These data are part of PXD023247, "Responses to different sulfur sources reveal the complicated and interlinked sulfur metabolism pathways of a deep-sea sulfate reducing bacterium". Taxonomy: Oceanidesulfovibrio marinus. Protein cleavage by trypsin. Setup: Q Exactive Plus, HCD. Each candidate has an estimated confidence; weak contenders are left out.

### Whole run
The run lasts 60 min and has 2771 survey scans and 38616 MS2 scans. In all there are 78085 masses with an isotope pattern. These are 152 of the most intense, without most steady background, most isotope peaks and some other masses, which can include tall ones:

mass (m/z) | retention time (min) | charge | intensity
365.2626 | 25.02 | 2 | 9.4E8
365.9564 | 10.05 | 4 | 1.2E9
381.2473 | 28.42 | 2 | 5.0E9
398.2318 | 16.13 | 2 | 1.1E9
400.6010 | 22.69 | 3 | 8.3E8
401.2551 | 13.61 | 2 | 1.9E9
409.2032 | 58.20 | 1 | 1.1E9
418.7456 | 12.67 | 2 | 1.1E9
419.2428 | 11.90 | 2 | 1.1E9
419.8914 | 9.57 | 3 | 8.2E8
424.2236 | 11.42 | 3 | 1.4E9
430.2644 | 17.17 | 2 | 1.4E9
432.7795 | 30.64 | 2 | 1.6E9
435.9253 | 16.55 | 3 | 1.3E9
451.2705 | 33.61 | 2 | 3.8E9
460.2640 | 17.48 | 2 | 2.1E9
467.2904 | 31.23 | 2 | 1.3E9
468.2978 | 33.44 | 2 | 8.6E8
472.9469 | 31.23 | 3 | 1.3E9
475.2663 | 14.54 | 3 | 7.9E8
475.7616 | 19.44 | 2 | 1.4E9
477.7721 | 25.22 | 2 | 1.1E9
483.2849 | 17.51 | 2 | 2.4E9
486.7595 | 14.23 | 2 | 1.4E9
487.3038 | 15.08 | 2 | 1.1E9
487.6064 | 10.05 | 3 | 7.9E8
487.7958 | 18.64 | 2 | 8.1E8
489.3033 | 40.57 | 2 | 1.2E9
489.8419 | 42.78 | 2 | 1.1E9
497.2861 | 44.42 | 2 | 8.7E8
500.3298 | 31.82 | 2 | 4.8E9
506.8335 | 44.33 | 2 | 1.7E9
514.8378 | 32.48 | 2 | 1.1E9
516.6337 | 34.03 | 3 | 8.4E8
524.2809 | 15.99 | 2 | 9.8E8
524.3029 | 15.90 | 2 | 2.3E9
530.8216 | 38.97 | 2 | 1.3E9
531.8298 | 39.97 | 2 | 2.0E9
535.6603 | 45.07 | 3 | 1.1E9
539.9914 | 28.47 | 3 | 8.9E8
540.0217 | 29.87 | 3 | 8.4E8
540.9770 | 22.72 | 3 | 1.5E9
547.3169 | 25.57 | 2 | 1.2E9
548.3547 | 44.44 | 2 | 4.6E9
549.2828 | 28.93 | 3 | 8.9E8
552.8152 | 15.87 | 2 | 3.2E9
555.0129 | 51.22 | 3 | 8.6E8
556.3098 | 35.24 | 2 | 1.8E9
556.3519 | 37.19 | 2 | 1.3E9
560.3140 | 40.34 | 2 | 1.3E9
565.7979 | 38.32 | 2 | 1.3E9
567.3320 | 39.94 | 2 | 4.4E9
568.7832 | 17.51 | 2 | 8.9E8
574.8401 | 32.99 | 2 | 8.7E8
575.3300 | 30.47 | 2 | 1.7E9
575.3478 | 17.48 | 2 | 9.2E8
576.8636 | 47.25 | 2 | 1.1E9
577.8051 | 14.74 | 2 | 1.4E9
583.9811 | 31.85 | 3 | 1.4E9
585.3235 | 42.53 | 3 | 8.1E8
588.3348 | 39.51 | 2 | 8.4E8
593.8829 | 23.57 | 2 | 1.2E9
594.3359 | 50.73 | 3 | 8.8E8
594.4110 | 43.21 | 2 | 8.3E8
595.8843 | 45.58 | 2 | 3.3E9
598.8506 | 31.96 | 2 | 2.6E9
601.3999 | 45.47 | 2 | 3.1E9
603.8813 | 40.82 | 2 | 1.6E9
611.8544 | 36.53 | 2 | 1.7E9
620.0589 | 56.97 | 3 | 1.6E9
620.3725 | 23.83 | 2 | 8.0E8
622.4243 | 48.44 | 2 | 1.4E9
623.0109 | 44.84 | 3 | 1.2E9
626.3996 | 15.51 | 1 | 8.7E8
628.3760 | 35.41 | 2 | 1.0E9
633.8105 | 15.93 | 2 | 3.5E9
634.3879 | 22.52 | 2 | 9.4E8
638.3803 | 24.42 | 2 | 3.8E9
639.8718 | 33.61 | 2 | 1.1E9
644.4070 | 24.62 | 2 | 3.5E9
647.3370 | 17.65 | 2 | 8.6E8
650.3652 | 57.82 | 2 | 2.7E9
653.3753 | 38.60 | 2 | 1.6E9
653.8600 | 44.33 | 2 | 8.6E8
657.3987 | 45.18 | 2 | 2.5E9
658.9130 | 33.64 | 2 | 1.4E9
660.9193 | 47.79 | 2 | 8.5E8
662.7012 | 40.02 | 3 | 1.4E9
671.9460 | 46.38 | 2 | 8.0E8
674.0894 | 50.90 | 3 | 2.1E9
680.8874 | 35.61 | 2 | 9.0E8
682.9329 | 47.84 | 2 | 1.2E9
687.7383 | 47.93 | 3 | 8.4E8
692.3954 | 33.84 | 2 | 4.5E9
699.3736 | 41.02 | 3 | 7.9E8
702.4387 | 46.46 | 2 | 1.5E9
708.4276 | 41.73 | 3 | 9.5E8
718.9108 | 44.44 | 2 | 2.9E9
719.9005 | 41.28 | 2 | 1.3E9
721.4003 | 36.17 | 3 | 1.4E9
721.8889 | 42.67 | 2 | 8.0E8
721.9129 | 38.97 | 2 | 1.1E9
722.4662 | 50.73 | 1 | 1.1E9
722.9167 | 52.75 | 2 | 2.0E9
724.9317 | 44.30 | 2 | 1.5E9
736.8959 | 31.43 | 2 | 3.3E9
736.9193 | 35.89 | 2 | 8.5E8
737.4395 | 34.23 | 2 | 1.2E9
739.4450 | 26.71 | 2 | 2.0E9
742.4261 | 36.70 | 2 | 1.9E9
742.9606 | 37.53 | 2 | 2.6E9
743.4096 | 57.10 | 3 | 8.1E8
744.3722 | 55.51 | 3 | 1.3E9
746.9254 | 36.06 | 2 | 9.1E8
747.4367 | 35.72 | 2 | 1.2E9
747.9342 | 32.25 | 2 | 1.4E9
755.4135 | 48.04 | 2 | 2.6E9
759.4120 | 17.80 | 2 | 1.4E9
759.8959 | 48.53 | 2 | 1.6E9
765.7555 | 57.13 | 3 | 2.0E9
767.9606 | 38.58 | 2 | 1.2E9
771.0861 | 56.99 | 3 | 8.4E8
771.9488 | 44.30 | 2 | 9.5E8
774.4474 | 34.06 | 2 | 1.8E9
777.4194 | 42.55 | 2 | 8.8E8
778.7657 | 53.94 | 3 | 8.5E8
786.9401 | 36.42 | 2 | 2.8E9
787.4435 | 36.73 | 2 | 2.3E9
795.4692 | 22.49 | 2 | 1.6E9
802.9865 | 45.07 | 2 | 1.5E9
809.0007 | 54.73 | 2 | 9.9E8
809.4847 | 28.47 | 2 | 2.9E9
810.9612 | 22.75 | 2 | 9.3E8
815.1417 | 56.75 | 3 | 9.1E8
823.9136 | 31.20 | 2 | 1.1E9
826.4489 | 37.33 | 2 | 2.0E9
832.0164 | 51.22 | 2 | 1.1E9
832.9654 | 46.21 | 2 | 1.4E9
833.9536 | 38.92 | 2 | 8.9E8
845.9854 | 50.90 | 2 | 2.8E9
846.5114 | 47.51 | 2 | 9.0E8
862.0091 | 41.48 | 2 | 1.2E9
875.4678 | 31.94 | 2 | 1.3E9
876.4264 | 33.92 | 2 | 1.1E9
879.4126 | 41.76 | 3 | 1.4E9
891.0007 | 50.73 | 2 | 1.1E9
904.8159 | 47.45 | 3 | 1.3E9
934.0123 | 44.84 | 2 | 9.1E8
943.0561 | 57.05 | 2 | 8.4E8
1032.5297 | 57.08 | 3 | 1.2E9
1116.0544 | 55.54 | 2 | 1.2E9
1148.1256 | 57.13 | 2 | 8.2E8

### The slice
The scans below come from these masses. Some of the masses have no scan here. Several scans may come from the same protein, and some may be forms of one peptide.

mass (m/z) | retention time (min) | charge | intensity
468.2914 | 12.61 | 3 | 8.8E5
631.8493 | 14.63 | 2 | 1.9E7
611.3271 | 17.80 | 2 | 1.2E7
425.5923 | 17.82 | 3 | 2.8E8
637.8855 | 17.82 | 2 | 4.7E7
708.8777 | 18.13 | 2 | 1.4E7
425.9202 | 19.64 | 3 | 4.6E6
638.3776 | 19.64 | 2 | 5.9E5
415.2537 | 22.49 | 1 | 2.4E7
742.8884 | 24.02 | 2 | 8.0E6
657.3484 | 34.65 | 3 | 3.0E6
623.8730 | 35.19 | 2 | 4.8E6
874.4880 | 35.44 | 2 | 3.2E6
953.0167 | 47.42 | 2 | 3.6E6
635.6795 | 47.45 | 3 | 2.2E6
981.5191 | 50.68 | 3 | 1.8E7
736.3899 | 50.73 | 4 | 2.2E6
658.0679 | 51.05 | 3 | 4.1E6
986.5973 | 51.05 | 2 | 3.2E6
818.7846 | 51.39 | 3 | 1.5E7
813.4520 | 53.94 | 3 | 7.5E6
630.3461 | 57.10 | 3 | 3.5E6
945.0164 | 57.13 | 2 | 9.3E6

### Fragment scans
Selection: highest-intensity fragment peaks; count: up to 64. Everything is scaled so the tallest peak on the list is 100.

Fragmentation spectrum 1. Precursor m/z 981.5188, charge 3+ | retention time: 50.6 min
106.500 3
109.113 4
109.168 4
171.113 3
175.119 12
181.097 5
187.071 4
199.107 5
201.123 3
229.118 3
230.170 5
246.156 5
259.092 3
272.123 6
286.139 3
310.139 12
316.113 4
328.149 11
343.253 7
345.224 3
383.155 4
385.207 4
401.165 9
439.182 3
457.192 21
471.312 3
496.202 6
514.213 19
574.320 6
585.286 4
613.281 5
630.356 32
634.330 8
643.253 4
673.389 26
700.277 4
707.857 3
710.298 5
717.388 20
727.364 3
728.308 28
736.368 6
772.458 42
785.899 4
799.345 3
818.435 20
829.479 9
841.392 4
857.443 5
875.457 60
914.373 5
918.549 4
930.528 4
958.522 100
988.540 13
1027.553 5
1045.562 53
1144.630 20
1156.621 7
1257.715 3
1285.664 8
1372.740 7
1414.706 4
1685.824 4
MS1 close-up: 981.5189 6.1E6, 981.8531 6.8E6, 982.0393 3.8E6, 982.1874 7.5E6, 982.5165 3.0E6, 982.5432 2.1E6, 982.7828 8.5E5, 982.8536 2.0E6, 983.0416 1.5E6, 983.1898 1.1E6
Candidate sequences:
#1 [+229.1629]-IC[+57.0215]AVVGEPTEEGVDIVGIGTSPSTGLR (confidence 0.99)
Labelled peaks: 175.119 [y1]; 345.224 [y3]; 630.356 [y6]; 717.388 [y7]; 818.435 [y8]; 875.457 [y9]; 988.540 [y10]; 1045.562 [y11]; 1144.630 [y12]; 1257.715 [y13]; 1372.740 [y14]; 343.253 [b1]; 574.320 [b3]; 673.389 [b4]; 772.458 [b5]; 829.479 [b6]; 958.522 [b7]; 1156.621 [b9]; 1285.664 [b10]; 1414.706 [b11]; 1685.824 [b14]; 857.443 [y9-H2O]; 1027.553 [y11-H2O]; 930.528 [a7]; 171.113 [int. AV]; 181.097 [int. PT-H2O]; 187.071 [int. GE]; 199.107 [int. PT]; 201.123 [int. DI-CO]; 229.118 [int. DI]; 259.092 [int. EE]; 272.123 [int. GVD]; 286.139 [int. VGE]; 310.139 [int. EPT-H2O]; 316.113 [int. EEG]; 328.149 [int. EPT]; 385.207 [int. VVGE]; 401.165 [int. EGVD]; 457.192 [int. EPTE]; 514.213 [int. PTEEG]; 613.281 [int. PTEEGV]; 230.170 [cleaved tag]

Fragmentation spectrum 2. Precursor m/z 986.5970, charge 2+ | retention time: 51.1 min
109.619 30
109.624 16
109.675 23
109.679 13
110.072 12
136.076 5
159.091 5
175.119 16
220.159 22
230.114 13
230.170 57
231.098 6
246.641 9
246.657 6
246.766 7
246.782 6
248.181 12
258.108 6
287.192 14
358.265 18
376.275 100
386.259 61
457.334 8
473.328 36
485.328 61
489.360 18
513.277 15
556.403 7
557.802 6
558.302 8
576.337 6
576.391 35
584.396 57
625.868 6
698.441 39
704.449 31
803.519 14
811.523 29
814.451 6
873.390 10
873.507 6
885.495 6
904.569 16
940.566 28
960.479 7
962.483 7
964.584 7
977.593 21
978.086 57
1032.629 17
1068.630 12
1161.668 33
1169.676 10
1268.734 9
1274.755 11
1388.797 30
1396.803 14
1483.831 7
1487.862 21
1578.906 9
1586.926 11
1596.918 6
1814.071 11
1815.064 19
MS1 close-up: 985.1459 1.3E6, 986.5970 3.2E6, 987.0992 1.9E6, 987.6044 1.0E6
Candidate sequences:
#1 [+229.1629]-GVVVNIEQTVQSIK[+229.1629] (confidence 0.99)
Labelled peaks: 376.275 [y1]; 489.360 [y2]; 576.391 [y3]; 704.449 [y4]; 803.519 [y5]; 904.569 [y6]; 1032.629 [y7]; 1161.668 [y8]; 1274.755 [y9]; 1388.797 [y10]; 1487.862 [y11]; 1586.926 [y12]; 287.192 [b1]; 386.259 [b2]; 485.328 [b3]; 584.396 [b4]; 698.441 [b5]; 811.523 [b6]; 940.566 [b7]; 1068.630 [b8]; 1169.676 [b9]; 1268.734 [b10]; 1396.803 [b11]; 1483.831 [b12]; 1596.918 [b13]; 1578.906 [b13-H2O]; 358.265 [a2]; 457.334 [a3]; 556.403 [a4]; 977.593 [precursor-H2O^2+]; 978.086 [precursor-NH3^2+]; 230.114 [int. QT]; 258.108 [int. EQ]; 230.170 [cleaved tag]

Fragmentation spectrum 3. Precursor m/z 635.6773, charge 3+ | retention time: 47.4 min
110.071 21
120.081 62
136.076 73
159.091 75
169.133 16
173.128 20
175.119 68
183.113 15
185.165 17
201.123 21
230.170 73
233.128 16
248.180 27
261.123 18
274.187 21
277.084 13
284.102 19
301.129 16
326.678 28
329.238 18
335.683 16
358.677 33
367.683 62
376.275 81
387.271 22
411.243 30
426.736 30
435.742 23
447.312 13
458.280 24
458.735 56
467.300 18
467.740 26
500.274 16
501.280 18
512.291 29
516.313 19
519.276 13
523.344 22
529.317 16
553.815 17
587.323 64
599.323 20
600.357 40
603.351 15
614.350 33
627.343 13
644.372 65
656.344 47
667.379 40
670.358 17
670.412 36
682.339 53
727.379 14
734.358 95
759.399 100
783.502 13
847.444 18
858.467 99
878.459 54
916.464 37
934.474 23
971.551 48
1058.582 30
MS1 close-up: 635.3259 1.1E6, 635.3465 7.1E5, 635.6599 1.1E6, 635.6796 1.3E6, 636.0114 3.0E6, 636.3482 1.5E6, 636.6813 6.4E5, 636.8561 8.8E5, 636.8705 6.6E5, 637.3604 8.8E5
Candidate sequences:
#1 [+229.1629]-VEEM[+15.9949]LSLVDQELVR (confidence 0.99)
Labelled peaks: 175.119 [y1]; 274.187 [y2]; 387.271 [y3]; 516.313 [y4]; 644.372 [y5]; 759.399 [y6]; 858.467 [y7]; 971.551 [y8]; 1058.582 [y9]; 329.238 [b1]; 458.280 [b2]; 587.323 [b3]; 734.358 [b4]; 847.444 [b5]; 934.474 [b6]; 627.343 [y5-NH3]; 670.358 [b4-CH4SO]; 916.464 [b6-H2O]; 230.170 [cleaved tag]

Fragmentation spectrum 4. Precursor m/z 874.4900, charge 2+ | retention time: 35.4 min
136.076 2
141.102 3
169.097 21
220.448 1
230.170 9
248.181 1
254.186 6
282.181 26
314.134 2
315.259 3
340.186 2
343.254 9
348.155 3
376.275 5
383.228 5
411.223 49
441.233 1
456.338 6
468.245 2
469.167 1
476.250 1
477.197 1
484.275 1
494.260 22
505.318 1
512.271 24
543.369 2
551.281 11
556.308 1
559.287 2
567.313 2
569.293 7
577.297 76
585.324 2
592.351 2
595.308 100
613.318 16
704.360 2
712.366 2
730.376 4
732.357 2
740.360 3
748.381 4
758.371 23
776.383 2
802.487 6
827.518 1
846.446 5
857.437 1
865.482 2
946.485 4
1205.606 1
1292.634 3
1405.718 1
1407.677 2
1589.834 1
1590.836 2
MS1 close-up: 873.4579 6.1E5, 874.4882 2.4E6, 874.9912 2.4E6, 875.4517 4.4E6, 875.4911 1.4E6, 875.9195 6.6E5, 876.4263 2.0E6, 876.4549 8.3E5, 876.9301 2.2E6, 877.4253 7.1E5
Candidate sequences:
#1 [+229.1629]-LISGC[+57.0215]GEPLSEK[+229.1629] (confidence 0.85)
Labelled peaks: 376.275 [y1]; 505.318 [y2]; 592.351 [y3]; 802.487 [y5]; 1205.606 [y9]; 1292.634 [y10]; 1405.718 [y11]; 343.254 [b1]; 456.338 [b2]; 543.369 [b3]; 946.485 [b7]; 315.259 [a1]; 865.482 [precursor-H2O^2+]; 230.170 [cleaved tag]

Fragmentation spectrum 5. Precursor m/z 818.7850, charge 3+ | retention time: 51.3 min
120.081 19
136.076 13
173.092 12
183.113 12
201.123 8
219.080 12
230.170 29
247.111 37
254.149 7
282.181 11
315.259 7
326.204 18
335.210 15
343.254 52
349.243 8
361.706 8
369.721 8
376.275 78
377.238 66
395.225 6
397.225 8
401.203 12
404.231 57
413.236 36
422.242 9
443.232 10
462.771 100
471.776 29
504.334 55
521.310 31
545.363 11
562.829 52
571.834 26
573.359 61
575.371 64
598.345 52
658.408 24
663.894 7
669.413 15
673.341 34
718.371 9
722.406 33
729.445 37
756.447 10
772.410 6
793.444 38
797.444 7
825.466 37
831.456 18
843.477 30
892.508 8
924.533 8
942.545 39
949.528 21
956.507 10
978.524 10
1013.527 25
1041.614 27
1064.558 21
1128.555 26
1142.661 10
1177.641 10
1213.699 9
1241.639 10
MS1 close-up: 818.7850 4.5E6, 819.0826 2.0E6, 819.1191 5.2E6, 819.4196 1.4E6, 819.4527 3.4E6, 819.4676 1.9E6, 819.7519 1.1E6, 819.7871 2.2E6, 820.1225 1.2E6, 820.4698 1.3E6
Candidate sequences:
#1 [+229.1629]-IPGTASSVVTALDGYAM[+15.9949]AQK[+229.1629] (confidence 0.99)
Labelled peaks: 376.275 [y1]; 504.334 [y2]; 575.371 [y3]; 722.406 [y4]; 361.706 [y4^2+]; 793.444 [y5]; 397.225 [y5^2+]; 956.507 [y6]; 1013.527 [y7]; 1128.555 [y8]; 1241.639 [y9]; 343.254 [b1]; 669.413 [b5]; 756.447 [b6]; 843.477 [b7]; 942.545 [b8]; 1041.614 [b9]; 1142.661 [b10]; 1213.699 [b11]; 658.408 [y4-CH4SO]; 729.445 [y5-CH4SO]; 892.508 [y6-CH4SO]; 949.528 [y7-CH4SO]; 1064.558 [y8-CH4SO]; 1177.641 [y9-CH4SO]; 825.466 [b7-H2O]; 924.533 [b8-H2O]; 315.259 [a1]; 797.444 [precursor-CH4SO^3+]; 401.203 [int. TALD]; 136.076 [Imm-Y]; 230.170 [cleaved tag]

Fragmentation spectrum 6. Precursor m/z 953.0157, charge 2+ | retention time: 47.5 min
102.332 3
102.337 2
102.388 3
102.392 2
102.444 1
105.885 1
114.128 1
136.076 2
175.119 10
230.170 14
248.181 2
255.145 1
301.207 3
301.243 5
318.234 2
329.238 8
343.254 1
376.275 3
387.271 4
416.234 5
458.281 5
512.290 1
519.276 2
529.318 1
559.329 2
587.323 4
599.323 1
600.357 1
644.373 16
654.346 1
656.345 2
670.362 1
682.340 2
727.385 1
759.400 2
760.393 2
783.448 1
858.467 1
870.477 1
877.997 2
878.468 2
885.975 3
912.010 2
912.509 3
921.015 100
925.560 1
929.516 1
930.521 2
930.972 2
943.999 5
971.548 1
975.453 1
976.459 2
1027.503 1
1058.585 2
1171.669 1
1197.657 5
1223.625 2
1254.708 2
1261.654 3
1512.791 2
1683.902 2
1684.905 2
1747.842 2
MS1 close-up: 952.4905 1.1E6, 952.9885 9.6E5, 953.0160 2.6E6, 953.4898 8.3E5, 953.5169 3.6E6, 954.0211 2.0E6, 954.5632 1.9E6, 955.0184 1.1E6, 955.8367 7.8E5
The same neutral mass as scan 3, at another charge and at about the same time. Shared peaks include that scan's b3, y1, y3, y5, y6, y7, y8 and y9.
Candidate sequences:
#1 [+229.1629]-VEEM[+15.9949]LSLVDQELVR (confidence 0.99)
Labelled peaks: 175.119 [y1]; 387.271 [y3]; 644.373 [y5]; 759.400 [y6]; 858.467 [y7]; 971.548 [y8]; 1058.585 [y9]; 1171.669 [y10]; 329.238 [b1]; 458.281 [b2]; 587.323 [b3]; 1261.654 [b9]; 1254.708 [y11-CH4SO]; 1512.791 [y13-CH4SO]; 670.362 [b4-CH4SO]; 783.448 [b5-CH4SO]; 870.477 [b6-CH4SO]; 1197.657 [b9-CH4SO]; 301.243 [a1]; 559.329 [a3]; 921.015 [precursor-CH4SO^2+]; 943.999 [precursor-H2O^2+]; 230.170 [cleaved tag]

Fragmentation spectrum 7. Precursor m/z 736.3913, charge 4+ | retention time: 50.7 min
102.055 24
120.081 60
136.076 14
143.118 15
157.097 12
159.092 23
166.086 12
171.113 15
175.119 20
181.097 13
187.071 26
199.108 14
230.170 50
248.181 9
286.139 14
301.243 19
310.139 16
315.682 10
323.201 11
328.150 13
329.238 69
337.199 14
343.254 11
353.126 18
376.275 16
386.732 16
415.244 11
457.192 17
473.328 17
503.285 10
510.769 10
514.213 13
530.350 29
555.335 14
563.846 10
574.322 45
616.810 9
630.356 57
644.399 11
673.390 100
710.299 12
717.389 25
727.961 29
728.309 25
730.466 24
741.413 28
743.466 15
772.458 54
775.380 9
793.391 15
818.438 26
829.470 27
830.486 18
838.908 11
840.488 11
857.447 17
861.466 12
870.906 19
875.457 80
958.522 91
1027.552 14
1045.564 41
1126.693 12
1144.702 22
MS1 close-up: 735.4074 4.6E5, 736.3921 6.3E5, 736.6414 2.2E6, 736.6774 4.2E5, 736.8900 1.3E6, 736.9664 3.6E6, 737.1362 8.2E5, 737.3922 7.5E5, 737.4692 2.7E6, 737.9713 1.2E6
Same neutral mass as scan 1, at another charge and at about the same time. Shared peaks include that scan's b5, b7, y1, y6, y7, y8, y9 and y11.
Candidate sequences:
#1 [+229.1629]-IC[+57.0215]AVVGEPTEEGVDIVGIGTSPSTGLR (confidence 0.99)
Labelled peaks: 175.119 [y1]; 630.356 [y6]; 315.682 [y6^2+]; 717.389 [y7]; 818.438 [y8]; 875.457 [y9]; 1045.564 [y11]; 343.254 [b1]; 503.285 [b2]; 574.322 [b3]; 673.390 [b4]; 772.458 [b5]; 958.522 [b7]; 857.447 [y9-H2O]; 1027.552 [y11-H2O]; 143.118 [int. AV-CO]; 157.097 [int. VG]; 171.113 [int. AV]; 181.097 [int. PT-H2O]; 187.071 [int. GE]; 199.108 [int. PT]; 286.139 [int. VGE]; 310.139 [int. EPT-H2O]; 328.150 [int. EPT]; 457.192 [int. EPTE]; 514.213 [int. PTEEG]; 102.055 [Imm-E]; 230.170 [cleaved tag]

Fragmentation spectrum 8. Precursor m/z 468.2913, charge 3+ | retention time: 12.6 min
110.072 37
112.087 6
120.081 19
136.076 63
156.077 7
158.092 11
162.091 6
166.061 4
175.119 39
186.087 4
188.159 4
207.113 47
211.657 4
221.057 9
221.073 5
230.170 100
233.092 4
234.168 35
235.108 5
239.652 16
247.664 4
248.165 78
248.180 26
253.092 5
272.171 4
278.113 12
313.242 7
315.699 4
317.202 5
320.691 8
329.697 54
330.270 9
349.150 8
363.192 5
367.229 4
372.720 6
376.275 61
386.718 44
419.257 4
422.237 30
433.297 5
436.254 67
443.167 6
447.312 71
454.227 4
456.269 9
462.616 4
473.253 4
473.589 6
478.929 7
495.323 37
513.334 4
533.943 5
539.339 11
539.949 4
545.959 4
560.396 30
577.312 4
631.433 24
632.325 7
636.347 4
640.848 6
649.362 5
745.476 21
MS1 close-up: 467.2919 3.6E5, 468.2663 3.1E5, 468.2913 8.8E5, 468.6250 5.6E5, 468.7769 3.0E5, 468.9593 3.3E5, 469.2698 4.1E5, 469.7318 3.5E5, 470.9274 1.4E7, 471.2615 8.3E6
Candidate sequences:
#1 [+229.1629]-KHYNALAK[+229.1629] (confidence 0.65)
#2 K[+229.1629]HYNALAK[+229.1629] (confidence 0.25)
Labelled peaks, assuming the first: 376.275 [y1]; 447.312 [y2]; 560.396 [y3]; 631.433 [y4]; 745.476 [y5]; 495.323 [b2]; 248.165 [b2^2+]; 329.697 [b3^2+]; 386.718 [b4^2+]; 422.237 [b5^2+]; 239.652 [b2-NH3^2+]; 320.691 [b3-H2O^2+]; 330.270 [a1]; 462.616 [precursor-NH3^3+]; 158.092 [int. NA-CO]; 186.087 [int. NA]; 278.113 [int. YN]; 349.150 [int. YNA]; 110.072 [Imm-H]; 136.076 [Imm-Y]; 230.170 [cleaved tag]

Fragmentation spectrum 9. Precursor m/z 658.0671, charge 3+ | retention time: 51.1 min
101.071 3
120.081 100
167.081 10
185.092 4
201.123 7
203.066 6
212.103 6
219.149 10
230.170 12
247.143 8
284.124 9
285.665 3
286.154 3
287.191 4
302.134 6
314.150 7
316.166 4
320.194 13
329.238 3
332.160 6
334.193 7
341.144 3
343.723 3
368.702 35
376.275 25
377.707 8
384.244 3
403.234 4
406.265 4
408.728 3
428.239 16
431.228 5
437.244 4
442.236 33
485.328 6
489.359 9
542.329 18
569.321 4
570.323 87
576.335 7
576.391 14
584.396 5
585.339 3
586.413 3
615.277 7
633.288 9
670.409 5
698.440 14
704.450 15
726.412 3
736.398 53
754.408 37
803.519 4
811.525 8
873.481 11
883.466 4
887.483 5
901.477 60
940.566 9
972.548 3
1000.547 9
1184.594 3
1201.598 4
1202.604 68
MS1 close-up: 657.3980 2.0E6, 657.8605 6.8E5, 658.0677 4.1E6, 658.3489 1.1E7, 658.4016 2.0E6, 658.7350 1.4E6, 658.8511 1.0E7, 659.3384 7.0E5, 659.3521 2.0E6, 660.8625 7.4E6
The same neutral mass as scan 2, at another charge and at about the same time. Shared peaks include that scan's b5, b6, b7, y1, y2, y3, y4 and y5.
Candidate sequences:
#1 [+229.1629]-GVVVNIEQTVQSIK[+229.1629] (confidence 0.90)
Labelled peaks: 376.275 [y1]; 489.359 [y2]; 576.391 [y3]; 704.450 [y4]; 803.519 [y5]; 287.191 [b1]; 485.328 [b3]; 584.396 [b4]; 698.440 [b5]; 811.525 [b6]; 940.566 [b7]; 343.723 [y4-H2O^2+]; 101.071 [Imm-Q]; 230.170 [cleaved tag]

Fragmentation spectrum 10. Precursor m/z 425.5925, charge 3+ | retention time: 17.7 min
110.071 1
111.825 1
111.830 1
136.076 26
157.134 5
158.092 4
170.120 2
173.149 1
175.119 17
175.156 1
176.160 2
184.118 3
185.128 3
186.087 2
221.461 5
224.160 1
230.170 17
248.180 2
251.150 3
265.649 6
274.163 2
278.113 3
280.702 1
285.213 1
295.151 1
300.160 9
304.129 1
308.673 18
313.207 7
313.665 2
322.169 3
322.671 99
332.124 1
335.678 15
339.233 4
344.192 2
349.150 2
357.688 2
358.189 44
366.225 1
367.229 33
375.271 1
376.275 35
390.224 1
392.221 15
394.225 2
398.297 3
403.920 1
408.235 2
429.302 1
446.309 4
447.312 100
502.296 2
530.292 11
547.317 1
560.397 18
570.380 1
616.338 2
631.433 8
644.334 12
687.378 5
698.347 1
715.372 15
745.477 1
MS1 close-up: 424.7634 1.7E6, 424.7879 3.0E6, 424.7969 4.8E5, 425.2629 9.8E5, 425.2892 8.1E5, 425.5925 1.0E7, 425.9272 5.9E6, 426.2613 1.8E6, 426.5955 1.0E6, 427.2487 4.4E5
Candidate sequences:
#1 [+229.1629]-HYNALAK[+229.1629] (confidence 0.99)
Labelled peaks: 376.275 [y1]; 447.312 [y2]; 224.160 [y2^2+]; 560.397 [y3]; 280.702 [y3^2+]; 631.433 [y4]; 745.477 [y5]; 367.229 [b1]; 184.118 [b1^2+]; 530.292 [b2]; 265.649 [b2^2+]; 644.334 [b3]; 322.671 [b3^2+]; 715.372 [b4]; 358.189 [b4^2+]; 429.302 [y2-H2O]; 313.665 [b3-H2O^2+]; 698.347 [b4-NH3]; 339.233 [a1]; 502.296 [a2]; 616.338 [a3]; 687.378 [a4]; 157.134 [int. AL-CO]; 158.092 [int. NA-CO]; 185.128 [int. AL]; 186.087 [int. NA]; 278.113 [int. YN]; 349.150 [int. YNA]; 110.071 [Imm-H]; 136.076 [Imm-Y]; 230.170 [cleaved tag]

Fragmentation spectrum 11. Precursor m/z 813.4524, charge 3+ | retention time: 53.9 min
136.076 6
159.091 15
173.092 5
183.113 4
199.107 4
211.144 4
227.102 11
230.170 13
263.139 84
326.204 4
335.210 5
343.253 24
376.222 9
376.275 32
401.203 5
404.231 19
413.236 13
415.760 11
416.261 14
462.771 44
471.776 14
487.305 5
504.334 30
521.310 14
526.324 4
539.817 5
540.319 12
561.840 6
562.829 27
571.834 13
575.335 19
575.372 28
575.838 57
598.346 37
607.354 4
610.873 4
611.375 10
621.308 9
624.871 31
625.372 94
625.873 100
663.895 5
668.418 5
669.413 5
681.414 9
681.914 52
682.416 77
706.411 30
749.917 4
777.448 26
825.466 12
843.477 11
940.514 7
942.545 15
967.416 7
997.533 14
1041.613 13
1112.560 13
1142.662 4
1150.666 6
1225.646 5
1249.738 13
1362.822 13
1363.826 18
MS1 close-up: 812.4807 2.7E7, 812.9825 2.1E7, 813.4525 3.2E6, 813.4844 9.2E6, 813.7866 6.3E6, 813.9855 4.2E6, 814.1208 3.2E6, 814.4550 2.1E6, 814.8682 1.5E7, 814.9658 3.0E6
Relative to scan 5, this peptide measures about 16.00 Da lighter. Recurring here: scan 5's b5, b7, b8, b9, b10, y1, y2 and y3. Shifted by that mass: scan 5's y4 to 706.411, y5 to 777.448, y6 to 940.514, y7 to 997.533, y8 to 1112.560.
Candidate sequences:
#1 [+229.1629]-IPGTASSVVTALDGYAMAQK[+229.1629] (confidence 0.99)
Labelled peaks: 376.275 [y1]; 504.334 [y2]; 575.372 [y3]; 706.411 [y4]; 777.448 [y5]; 940.514 [y6]; 997.533 [y7]; 1112.560 [y8]; 1225.646 [y9]; 343.253 [b1]; 669.413 [b5]; 843.477 [b7]; 942.545 [b8]; 1041.613 [b9]; 1142.662 [b10]; 487.305 [y2-NH3]; 825.466 [b7-H2O]; 401.203 [int. TALD]; 136.076 [Imm-Y]; 230.170 [cleaved tag]

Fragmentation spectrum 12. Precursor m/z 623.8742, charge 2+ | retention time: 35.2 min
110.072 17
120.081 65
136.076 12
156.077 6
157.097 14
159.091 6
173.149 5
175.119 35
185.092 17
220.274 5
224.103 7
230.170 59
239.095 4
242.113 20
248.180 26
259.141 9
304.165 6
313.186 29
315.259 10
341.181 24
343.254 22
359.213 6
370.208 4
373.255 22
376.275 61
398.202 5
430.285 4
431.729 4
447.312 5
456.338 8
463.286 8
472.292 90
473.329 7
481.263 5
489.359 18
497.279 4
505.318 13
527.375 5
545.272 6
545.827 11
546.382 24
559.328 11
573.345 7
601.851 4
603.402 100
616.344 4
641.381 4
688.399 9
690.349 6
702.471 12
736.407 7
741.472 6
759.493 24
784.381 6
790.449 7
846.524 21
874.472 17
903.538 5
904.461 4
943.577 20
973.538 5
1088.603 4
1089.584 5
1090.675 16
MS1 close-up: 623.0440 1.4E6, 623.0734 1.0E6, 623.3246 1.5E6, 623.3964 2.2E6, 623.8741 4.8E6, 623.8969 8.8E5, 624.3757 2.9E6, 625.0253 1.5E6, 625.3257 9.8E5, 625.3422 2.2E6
Candidate sequences:
#1 VGFPSGVGGLK[+229.1629] (confidence 0.99)
Labelled peaks: 376.275 [y1]; 489.359 [y2]; 546.382 [y3]; 603.402 [y4]; 702.471 [y5]; 759.493 [y6]; 846.524 [y7]; 943.577 [y8]; 472.292 [y8^2+]; 545.827 [y9^2+]; 157.097 [b2]; 304.165 [b3]; 545.272 [b6]; 463.286 [y8-H2O^2+]; 185.092 [int. PS]; 224.103 [int. PSG-H2O]; 242.113 [int. PSG]; 341.181 [int. PSGV]; 398.202 [int. PSGVG]; 120.081 [Imm-F]; 230.170 [cleaved tag]

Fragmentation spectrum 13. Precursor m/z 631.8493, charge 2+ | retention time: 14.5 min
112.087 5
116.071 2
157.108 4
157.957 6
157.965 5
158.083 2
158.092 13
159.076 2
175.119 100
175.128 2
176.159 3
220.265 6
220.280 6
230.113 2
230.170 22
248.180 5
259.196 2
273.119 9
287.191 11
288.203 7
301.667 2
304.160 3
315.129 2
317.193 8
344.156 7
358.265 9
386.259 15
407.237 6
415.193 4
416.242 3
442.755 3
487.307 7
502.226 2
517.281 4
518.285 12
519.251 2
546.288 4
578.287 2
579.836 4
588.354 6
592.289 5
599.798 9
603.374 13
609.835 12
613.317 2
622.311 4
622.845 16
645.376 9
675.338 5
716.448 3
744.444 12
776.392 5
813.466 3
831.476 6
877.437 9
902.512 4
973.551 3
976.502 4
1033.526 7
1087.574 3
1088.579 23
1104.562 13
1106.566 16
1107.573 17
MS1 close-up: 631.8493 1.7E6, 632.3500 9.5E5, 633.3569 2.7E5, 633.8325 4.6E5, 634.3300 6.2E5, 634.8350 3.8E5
Candidate sequences:
#1 [+229.1629]-GVTTGVSAADR (confidence 0.99)
Labelled peaks: 175.119 [y1]; 519.251 [y5]; 675.338 [y7]; 776.392 [y8]; 877.437 [y9]; 976.502 [y10]; 287.191 [b1]; 386.259 [b2]; 487.307 [b3]; 588.354 [b4]; 645.376 [b5]; 744.444 [b6]; 831.476 [b7]; 902.512 [b8]; 973.551 [b9]; 1088.579 [b10]; 157.108 [y1-H2O]; 158.092 [y1-NH3]; 273.119 [y2-NH3]; 344.156 [y3-NH3]; 415.193 [y4-NH3]; 502.226 [y5-NH3]; 813.466 [b7-H2O]; 259.196 [a1]; 358.265 [a2]; 716.448 [a6]; 622.845 [precursor-H2O^2+]; 159.076 [int. TG]; 230.113 [int. SAA]; 112.087 [Imm-R-NH3]; 230.170 [cleaved tag]

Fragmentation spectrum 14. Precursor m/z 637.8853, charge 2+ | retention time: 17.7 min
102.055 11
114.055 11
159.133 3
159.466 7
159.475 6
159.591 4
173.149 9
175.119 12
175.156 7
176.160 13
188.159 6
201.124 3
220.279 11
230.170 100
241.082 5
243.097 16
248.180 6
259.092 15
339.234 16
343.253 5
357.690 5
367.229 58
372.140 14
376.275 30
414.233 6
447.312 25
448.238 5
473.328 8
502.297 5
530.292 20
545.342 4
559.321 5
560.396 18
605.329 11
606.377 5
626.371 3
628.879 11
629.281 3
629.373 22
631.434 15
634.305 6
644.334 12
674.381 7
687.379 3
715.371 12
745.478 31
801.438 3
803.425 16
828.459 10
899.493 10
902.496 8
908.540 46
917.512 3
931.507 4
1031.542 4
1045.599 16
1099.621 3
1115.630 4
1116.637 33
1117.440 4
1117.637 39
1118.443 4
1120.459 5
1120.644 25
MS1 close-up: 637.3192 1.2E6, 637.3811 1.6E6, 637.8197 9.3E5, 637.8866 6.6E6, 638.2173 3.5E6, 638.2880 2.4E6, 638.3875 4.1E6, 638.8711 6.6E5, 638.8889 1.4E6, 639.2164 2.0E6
The same neutral mass as scan 10, in a different charge state and at about the same time. Shared peaks include scan 10's b2, b3, b4, y1, y2, y3, y4 and y5.
Candidate sequences:
#1 [+229.1629]-HYNALAK[+229.1629] (confidence 0.99)
Labelled peaks: 376.275 [y1]; 447.312 [y2]; 560.396 [y3]; 631.434 [y4]; 745.478 [y5]; 908.540 [y6]; 367.229 [b1]; 530.292 [b2]; 644.334 [b3]; 715.371 [b4]; 828.459 [b5]; 899.493 [b6]; 339.234 [a1]; 502.297 [a2]; 687.379 [a4]; 628.879 [precursor-H2O^2+]; 629.373 [precursor-NH3^2+]; 230.170 [cleaved tag]

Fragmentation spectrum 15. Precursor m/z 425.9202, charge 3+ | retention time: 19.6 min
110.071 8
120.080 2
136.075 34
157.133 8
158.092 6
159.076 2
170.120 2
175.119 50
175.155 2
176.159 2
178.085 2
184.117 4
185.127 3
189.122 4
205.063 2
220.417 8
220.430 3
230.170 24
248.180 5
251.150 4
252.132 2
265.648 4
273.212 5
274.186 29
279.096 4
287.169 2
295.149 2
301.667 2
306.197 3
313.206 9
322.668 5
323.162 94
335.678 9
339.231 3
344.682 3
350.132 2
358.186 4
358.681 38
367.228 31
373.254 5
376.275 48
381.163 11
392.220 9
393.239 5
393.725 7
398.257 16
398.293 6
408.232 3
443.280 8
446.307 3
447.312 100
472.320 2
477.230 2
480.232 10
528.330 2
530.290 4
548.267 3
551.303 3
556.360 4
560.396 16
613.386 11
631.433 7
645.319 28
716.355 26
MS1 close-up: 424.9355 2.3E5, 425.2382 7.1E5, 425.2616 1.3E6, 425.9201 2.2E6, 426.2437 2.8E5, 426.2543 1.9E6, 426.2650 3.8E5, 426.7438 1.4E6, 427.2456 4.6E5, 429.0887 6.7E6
Against scan 14, this peptide measures about 0.98 Da heavier. Recurring here: scan 14's b1, b2, y1, y2, y3 and y4. Moved by the same mass: scan 14's b3 to 645.319, b4 to 716.355.
Candidate sequences:
#1 [+229.1629]-HYN[+0.9840]ALAK[+229.1629] (confidence 0.99)
Labelled peaks: 376.275 [y1]; 447.312 [y2]; 560.396 [y3]; 631.433 [y4]; 367.228 [b1]; 184.117 [b1^2+]; 530.290 [b2]; 265.648 [b2^2+]; 645.319 [b3]; 323.162 [b3^2+]; 716.355 [b4]; 358.681 [b4^2+]; 339.231 [a1]; 157.133 [int. AL-CO]; 185.127 [int. AL]; 279.096 [int. YN[+0.9840]]; 350.132 [int. YN[+0.9840]A]; 110.071 [Imm-H]; 136.075 [Imm-Y]; 230.170 [cleaved tag]

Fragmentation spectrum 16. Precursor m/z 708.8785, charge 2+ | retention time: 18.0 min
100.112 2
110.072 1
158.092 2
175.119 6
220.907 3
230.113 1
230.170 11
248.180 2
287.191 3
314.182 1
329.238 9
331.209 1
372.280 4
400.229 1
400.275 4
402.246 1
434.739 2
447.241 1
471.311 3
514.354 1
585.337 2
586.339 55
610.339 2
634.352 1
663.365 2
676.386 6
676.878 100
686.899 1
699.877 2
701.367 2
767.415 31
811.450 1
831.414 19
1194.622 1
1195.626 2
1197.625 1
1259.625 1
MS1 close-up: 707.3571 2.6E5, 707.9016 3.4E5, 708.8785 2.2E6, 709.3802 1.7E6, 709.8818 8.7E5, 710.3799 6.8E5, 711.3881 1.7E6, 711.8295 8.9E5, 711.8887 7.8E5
Candidate sequences:
#1 [+229.1629]-GIADPQGM[+15.9949]AGVR (confidence 0.99)
Labelled peaks: 175.119 [y1]; 331.209 [y3]; 402.246 [y4]; 831.414 [y8]; 287.191 [b1]; 400.275 [b2]; 471.311 [b3]; 586.339 [b4]; 811.450 [b6]; 158.092 [y1-NH3]; 314.182 [y3-NH3]; 767.415 [y8-CH4SO]; 372.280 [a2]; 676.878 [precursor-CH4SO^2+]; 699.877 [precursor-H2O^2+]; 230.170 [cleaved tag]

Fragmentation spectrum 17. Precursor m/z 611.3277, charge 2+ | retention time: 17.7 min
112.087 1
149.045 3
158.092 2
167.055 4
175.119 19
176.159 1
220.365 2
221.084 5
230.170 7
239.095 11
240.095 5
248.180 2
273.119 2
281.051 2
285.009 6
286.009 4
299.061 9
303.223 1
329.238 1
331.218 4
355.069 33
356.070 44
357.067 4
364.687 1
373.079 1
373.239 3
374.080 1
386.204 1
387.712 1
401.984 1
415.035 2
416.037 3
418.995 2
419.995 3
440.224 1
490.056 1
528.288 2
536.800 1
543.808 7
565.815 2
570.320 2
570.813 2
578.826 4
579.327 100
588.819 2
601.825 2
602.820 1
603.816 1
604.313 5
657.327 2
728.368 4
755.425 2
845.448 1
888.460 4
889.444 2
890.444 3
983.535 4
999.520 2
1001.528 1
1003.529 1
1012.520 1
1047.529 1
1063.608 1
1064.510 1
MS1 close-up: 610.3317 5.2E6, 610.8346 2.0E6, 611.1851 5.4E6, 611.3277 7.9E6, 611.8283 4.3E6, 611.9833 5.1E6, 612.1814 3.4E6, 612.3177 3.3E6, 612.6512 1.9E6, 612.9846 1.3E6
Candidate sequences:
#1 [+229.1629]-M[+15.9949]NQSLLDR (confidence 0.90)
Labelled peaks: 175.119 [y1]; 845.448 [y7]; 1047.529 [b7]; 158.092 [y1-NH3]; 273.119 [y2-NH3]; 386.204 [y3-NH3]; 755.425 [b5-CH4SO]; 983.535 [b7-CH4SO]; 579.327 [precursor-CH4SO^2+]; 602.820 [precursor-NH3^2+]; 112.087 [Imm-R-NH3]; 230.170 [cleaved tag]

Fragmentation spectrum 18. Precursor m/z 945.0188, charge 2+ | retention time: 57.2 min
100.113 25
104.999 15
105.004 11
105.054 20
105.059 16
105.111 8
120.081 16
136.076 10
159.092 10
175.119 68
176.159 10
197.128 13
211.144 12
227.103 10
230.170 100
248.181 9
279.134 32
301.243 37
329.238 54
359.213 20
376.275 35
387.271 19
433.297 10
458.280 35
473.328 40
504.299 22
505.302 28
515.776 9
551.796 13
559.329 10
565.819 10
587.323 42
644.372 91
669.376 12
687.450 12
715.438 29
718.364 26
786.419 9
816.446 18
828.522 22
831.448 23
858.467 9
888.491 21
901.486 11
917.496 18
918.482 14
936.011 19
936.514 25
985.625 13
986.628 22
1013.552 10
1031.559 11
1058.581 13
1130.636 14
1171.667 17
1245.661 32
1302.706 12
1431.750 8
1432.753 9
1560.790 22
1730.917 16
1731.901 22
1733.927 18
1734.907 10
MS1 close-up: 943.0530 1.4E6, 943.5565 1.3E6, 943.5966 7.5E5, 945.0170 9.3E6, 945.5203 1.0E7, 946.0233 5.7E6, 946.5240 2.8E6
Compared with scan 3, this peptide measures about 15.99 Da lighter. Shared peaks include scan 3's b1, b2, b3, y1, y3, y5, y7 and y9. Shifted by that mass: that scan's b4 to 718.364, b5 to 831.448, b6 to 918.482.
Candidate sequences:
#1 [+229.1629]-VEEMLSLVDQELVR (confidence 0.99)
Labelled peaks: 175.119 [y1]; 387.271 [y3]; 644.372 [y5]; 858.467 [y7]; 1058.581 [y9]; 1171.667 [y10]; 1302.706 [y11]; 1431.750 [y12]; 1560.790 [y13]; 329.238 [b1]; 458.280 [b2]; 587.323 [b3]; 718.364 [b4]; 831.448 [b5]; 918.482 [b6]; 1031.559 [b7]; 1130.636 [b8]; 1245.661 [b9]; 1013.552 [b7-H2O]; 301.243 [a1]; 559.329 [a3]; 936.011 [precursor-H2O^2+]; 230.170 [cleaved tag]; 936.514 [precursor-H2O^2+ 13C]; 1432.753 [y12 13C]

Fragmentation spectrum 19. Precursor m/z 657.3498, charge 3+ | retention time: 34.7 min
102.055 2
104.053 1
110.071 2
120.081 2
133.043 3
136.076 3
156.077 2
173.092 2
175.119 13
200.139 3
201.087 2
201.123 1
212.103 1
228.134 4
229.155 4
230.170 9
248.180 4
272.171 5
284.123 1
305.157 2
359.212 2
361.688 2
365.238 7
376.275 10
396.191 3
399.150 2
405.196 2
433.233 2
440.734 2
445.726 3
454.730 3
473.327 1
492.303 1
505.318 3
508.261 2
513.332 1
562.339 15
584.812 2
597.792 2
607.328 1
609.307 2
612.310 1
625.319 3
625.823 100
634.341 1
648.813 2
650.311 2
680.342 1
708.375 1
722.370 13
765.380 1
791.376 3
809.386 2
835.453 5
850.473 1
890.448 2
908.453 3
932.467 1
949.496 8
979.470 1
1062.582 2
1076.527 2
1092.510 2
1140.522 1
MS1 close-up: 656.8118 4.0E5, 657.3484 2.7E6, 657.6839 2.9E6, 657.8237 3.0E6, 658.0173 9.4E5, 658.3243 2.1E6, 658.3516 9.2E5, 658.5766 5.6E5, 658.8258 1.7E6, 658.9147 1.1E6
Candidate sequences:
#1 [+229.1629]-EATDYVINLC[+57.0215]GEK[+229.1629] (confidence 0.99)
Labelled peaks: 376.275 [y1]; 505.318 [y2]; 562.339 [y3]; 722.370 [y4]; 361.688 [y4^2+]; 835.453 [y5]; 949.496 [y6]; 1062.582 [y7]; 359.212 [b1]; 809.386 [b5]; 908.453 [b6]; 932.467 [y6-NH3]; 791.376 [b5-H2O]; 890.448 [b6-H2O]; 102.055 [Imm-E]; 133.043 [Imm-C(cam)]; 136.076 [Imm-Y]; 230.170 [cleaved tag]

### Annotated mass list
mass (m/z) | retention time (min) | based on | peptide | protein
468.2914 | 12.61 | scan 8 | [+229.1629]-KHYNALAK[+229.1629] (site uncertain) | Lactate utilization protein (A0A6P1ZIQ6)
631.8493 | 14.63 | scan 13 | [+229.1629]-GVTTGVSAADR | ribB
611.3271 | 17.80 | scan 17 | [+229.1629]-M[+15.9949]NQSLLDR | ribB
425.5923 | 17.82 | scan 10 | [+229.1629]-HYNALAK[+229.1629] | Lactate utilization protein (A0A6P1ZIQ6)
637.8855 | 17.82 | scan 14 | [+229.1629]-HYNALAK[+229.1629] | Lactate utilization protein (A0A6P1ZIQ6)
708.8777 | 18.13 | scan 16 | [+229.1629]-GIADPQGM[+15.9949]AGVR | ftsA
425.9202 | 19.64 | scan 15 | [+229.1629]-HYN[+0.9840]ALAK[+229.1629] | Lactate utilization protein (A0A6P1ZIQ6)
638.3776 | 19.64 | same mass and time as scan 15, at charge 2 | [+229.1629]-HYN[+0.9840]ALAK[+229.1629] | Lactate utilization protein (A0A6P1ZIQ6)
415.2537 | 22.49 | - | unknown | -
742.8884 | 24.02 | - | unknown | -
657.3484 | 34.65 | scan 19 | [+229.1629]-EATDYVINLC[+57.0215]GEK[+229.1629] | Lactate utilization protein (A0A6P1ZIQ6)
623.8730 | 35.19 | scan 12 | VGFPSGVGGLK[+229.1629] | ftsA
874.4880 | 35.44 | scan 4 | [+229.1629]-LISGC[+57.0215]GEPLSEK[+229.1629] | Lactate utilization protein (A0A6P1ZIQ6)
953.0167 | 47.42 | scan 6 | [+229.1629]-VEEM[+15.9949]LSLVDQELVR | ftsA
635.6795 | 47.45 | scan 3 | [+229.1629]-VEEM[+15.9949]LSLVDQELVR | ftsA
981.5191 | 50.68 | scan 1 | [+229.1629]-IC[+57.0215]AVVGEPTEEGVDIVGIGTSPSTGLR | ftsA
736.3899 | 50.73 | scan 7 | [+229.1629]-IC[+57.0215]AVVGEPTEEGVDIVGIGTSPSTGLR | ftsA
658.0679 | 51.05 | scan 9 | [+229.1629]-GVVVNIEQTVQSIK[+229.1629] | ftsA
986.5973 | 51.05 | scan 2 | [+229.1629]-GVVVNIEQTVQSIK[+229.1629] | ftsA
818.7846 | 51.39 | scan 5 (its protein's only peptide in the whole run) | [+229.1629]-IPGTASSVVTALDGYAM[+15.9949]AQK[+229.1629] | C4-dicarboxylate ABC transporter (A0A6P1ZQR8) (rests on one peptide)
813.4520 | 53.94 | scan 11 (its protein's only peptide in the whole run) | [+229.1629]-IPGTASSVVTALDGYAMAQK[+229.1629] | C4-dicarboxylate ABC transporter (A0A6P1ZQR8) (rests on one peptide)
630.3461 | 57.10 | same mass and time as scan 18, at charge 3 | [+229.1629]-VEEMLSLVDQELVR | ftsA
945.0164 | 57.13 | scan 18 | [+229.1629]-VEEMLSLVDQELVR | ftsA

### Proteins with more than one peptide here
- Scans 1, 2, 3, 6, 7, 9, 12, 16 and 18: 5 peptides of Cell division protein FtsA (ftsA, A0A6P1ZMZ6). These scans cover residues 17-43, 45-58, 138-149, 297-310 and 347-357 of its 408 residues.
- Scans 4, 8, 10, 14, 15 and 19: 4 peptides of Lactate utilization protein (DQK91_10510, A0A6P1ZIQ6). These scans cover residues 29-41, 47-58 and 79-86 of its 209 residues.
- Scans 13 and 17: 2 peptides of 3,4-dihydroxy-2-butanone 4-phosphate synthase (ribB, A0A6P1ZCE4). These scans cover residues 1-8 and 104-114 of its 228 residues.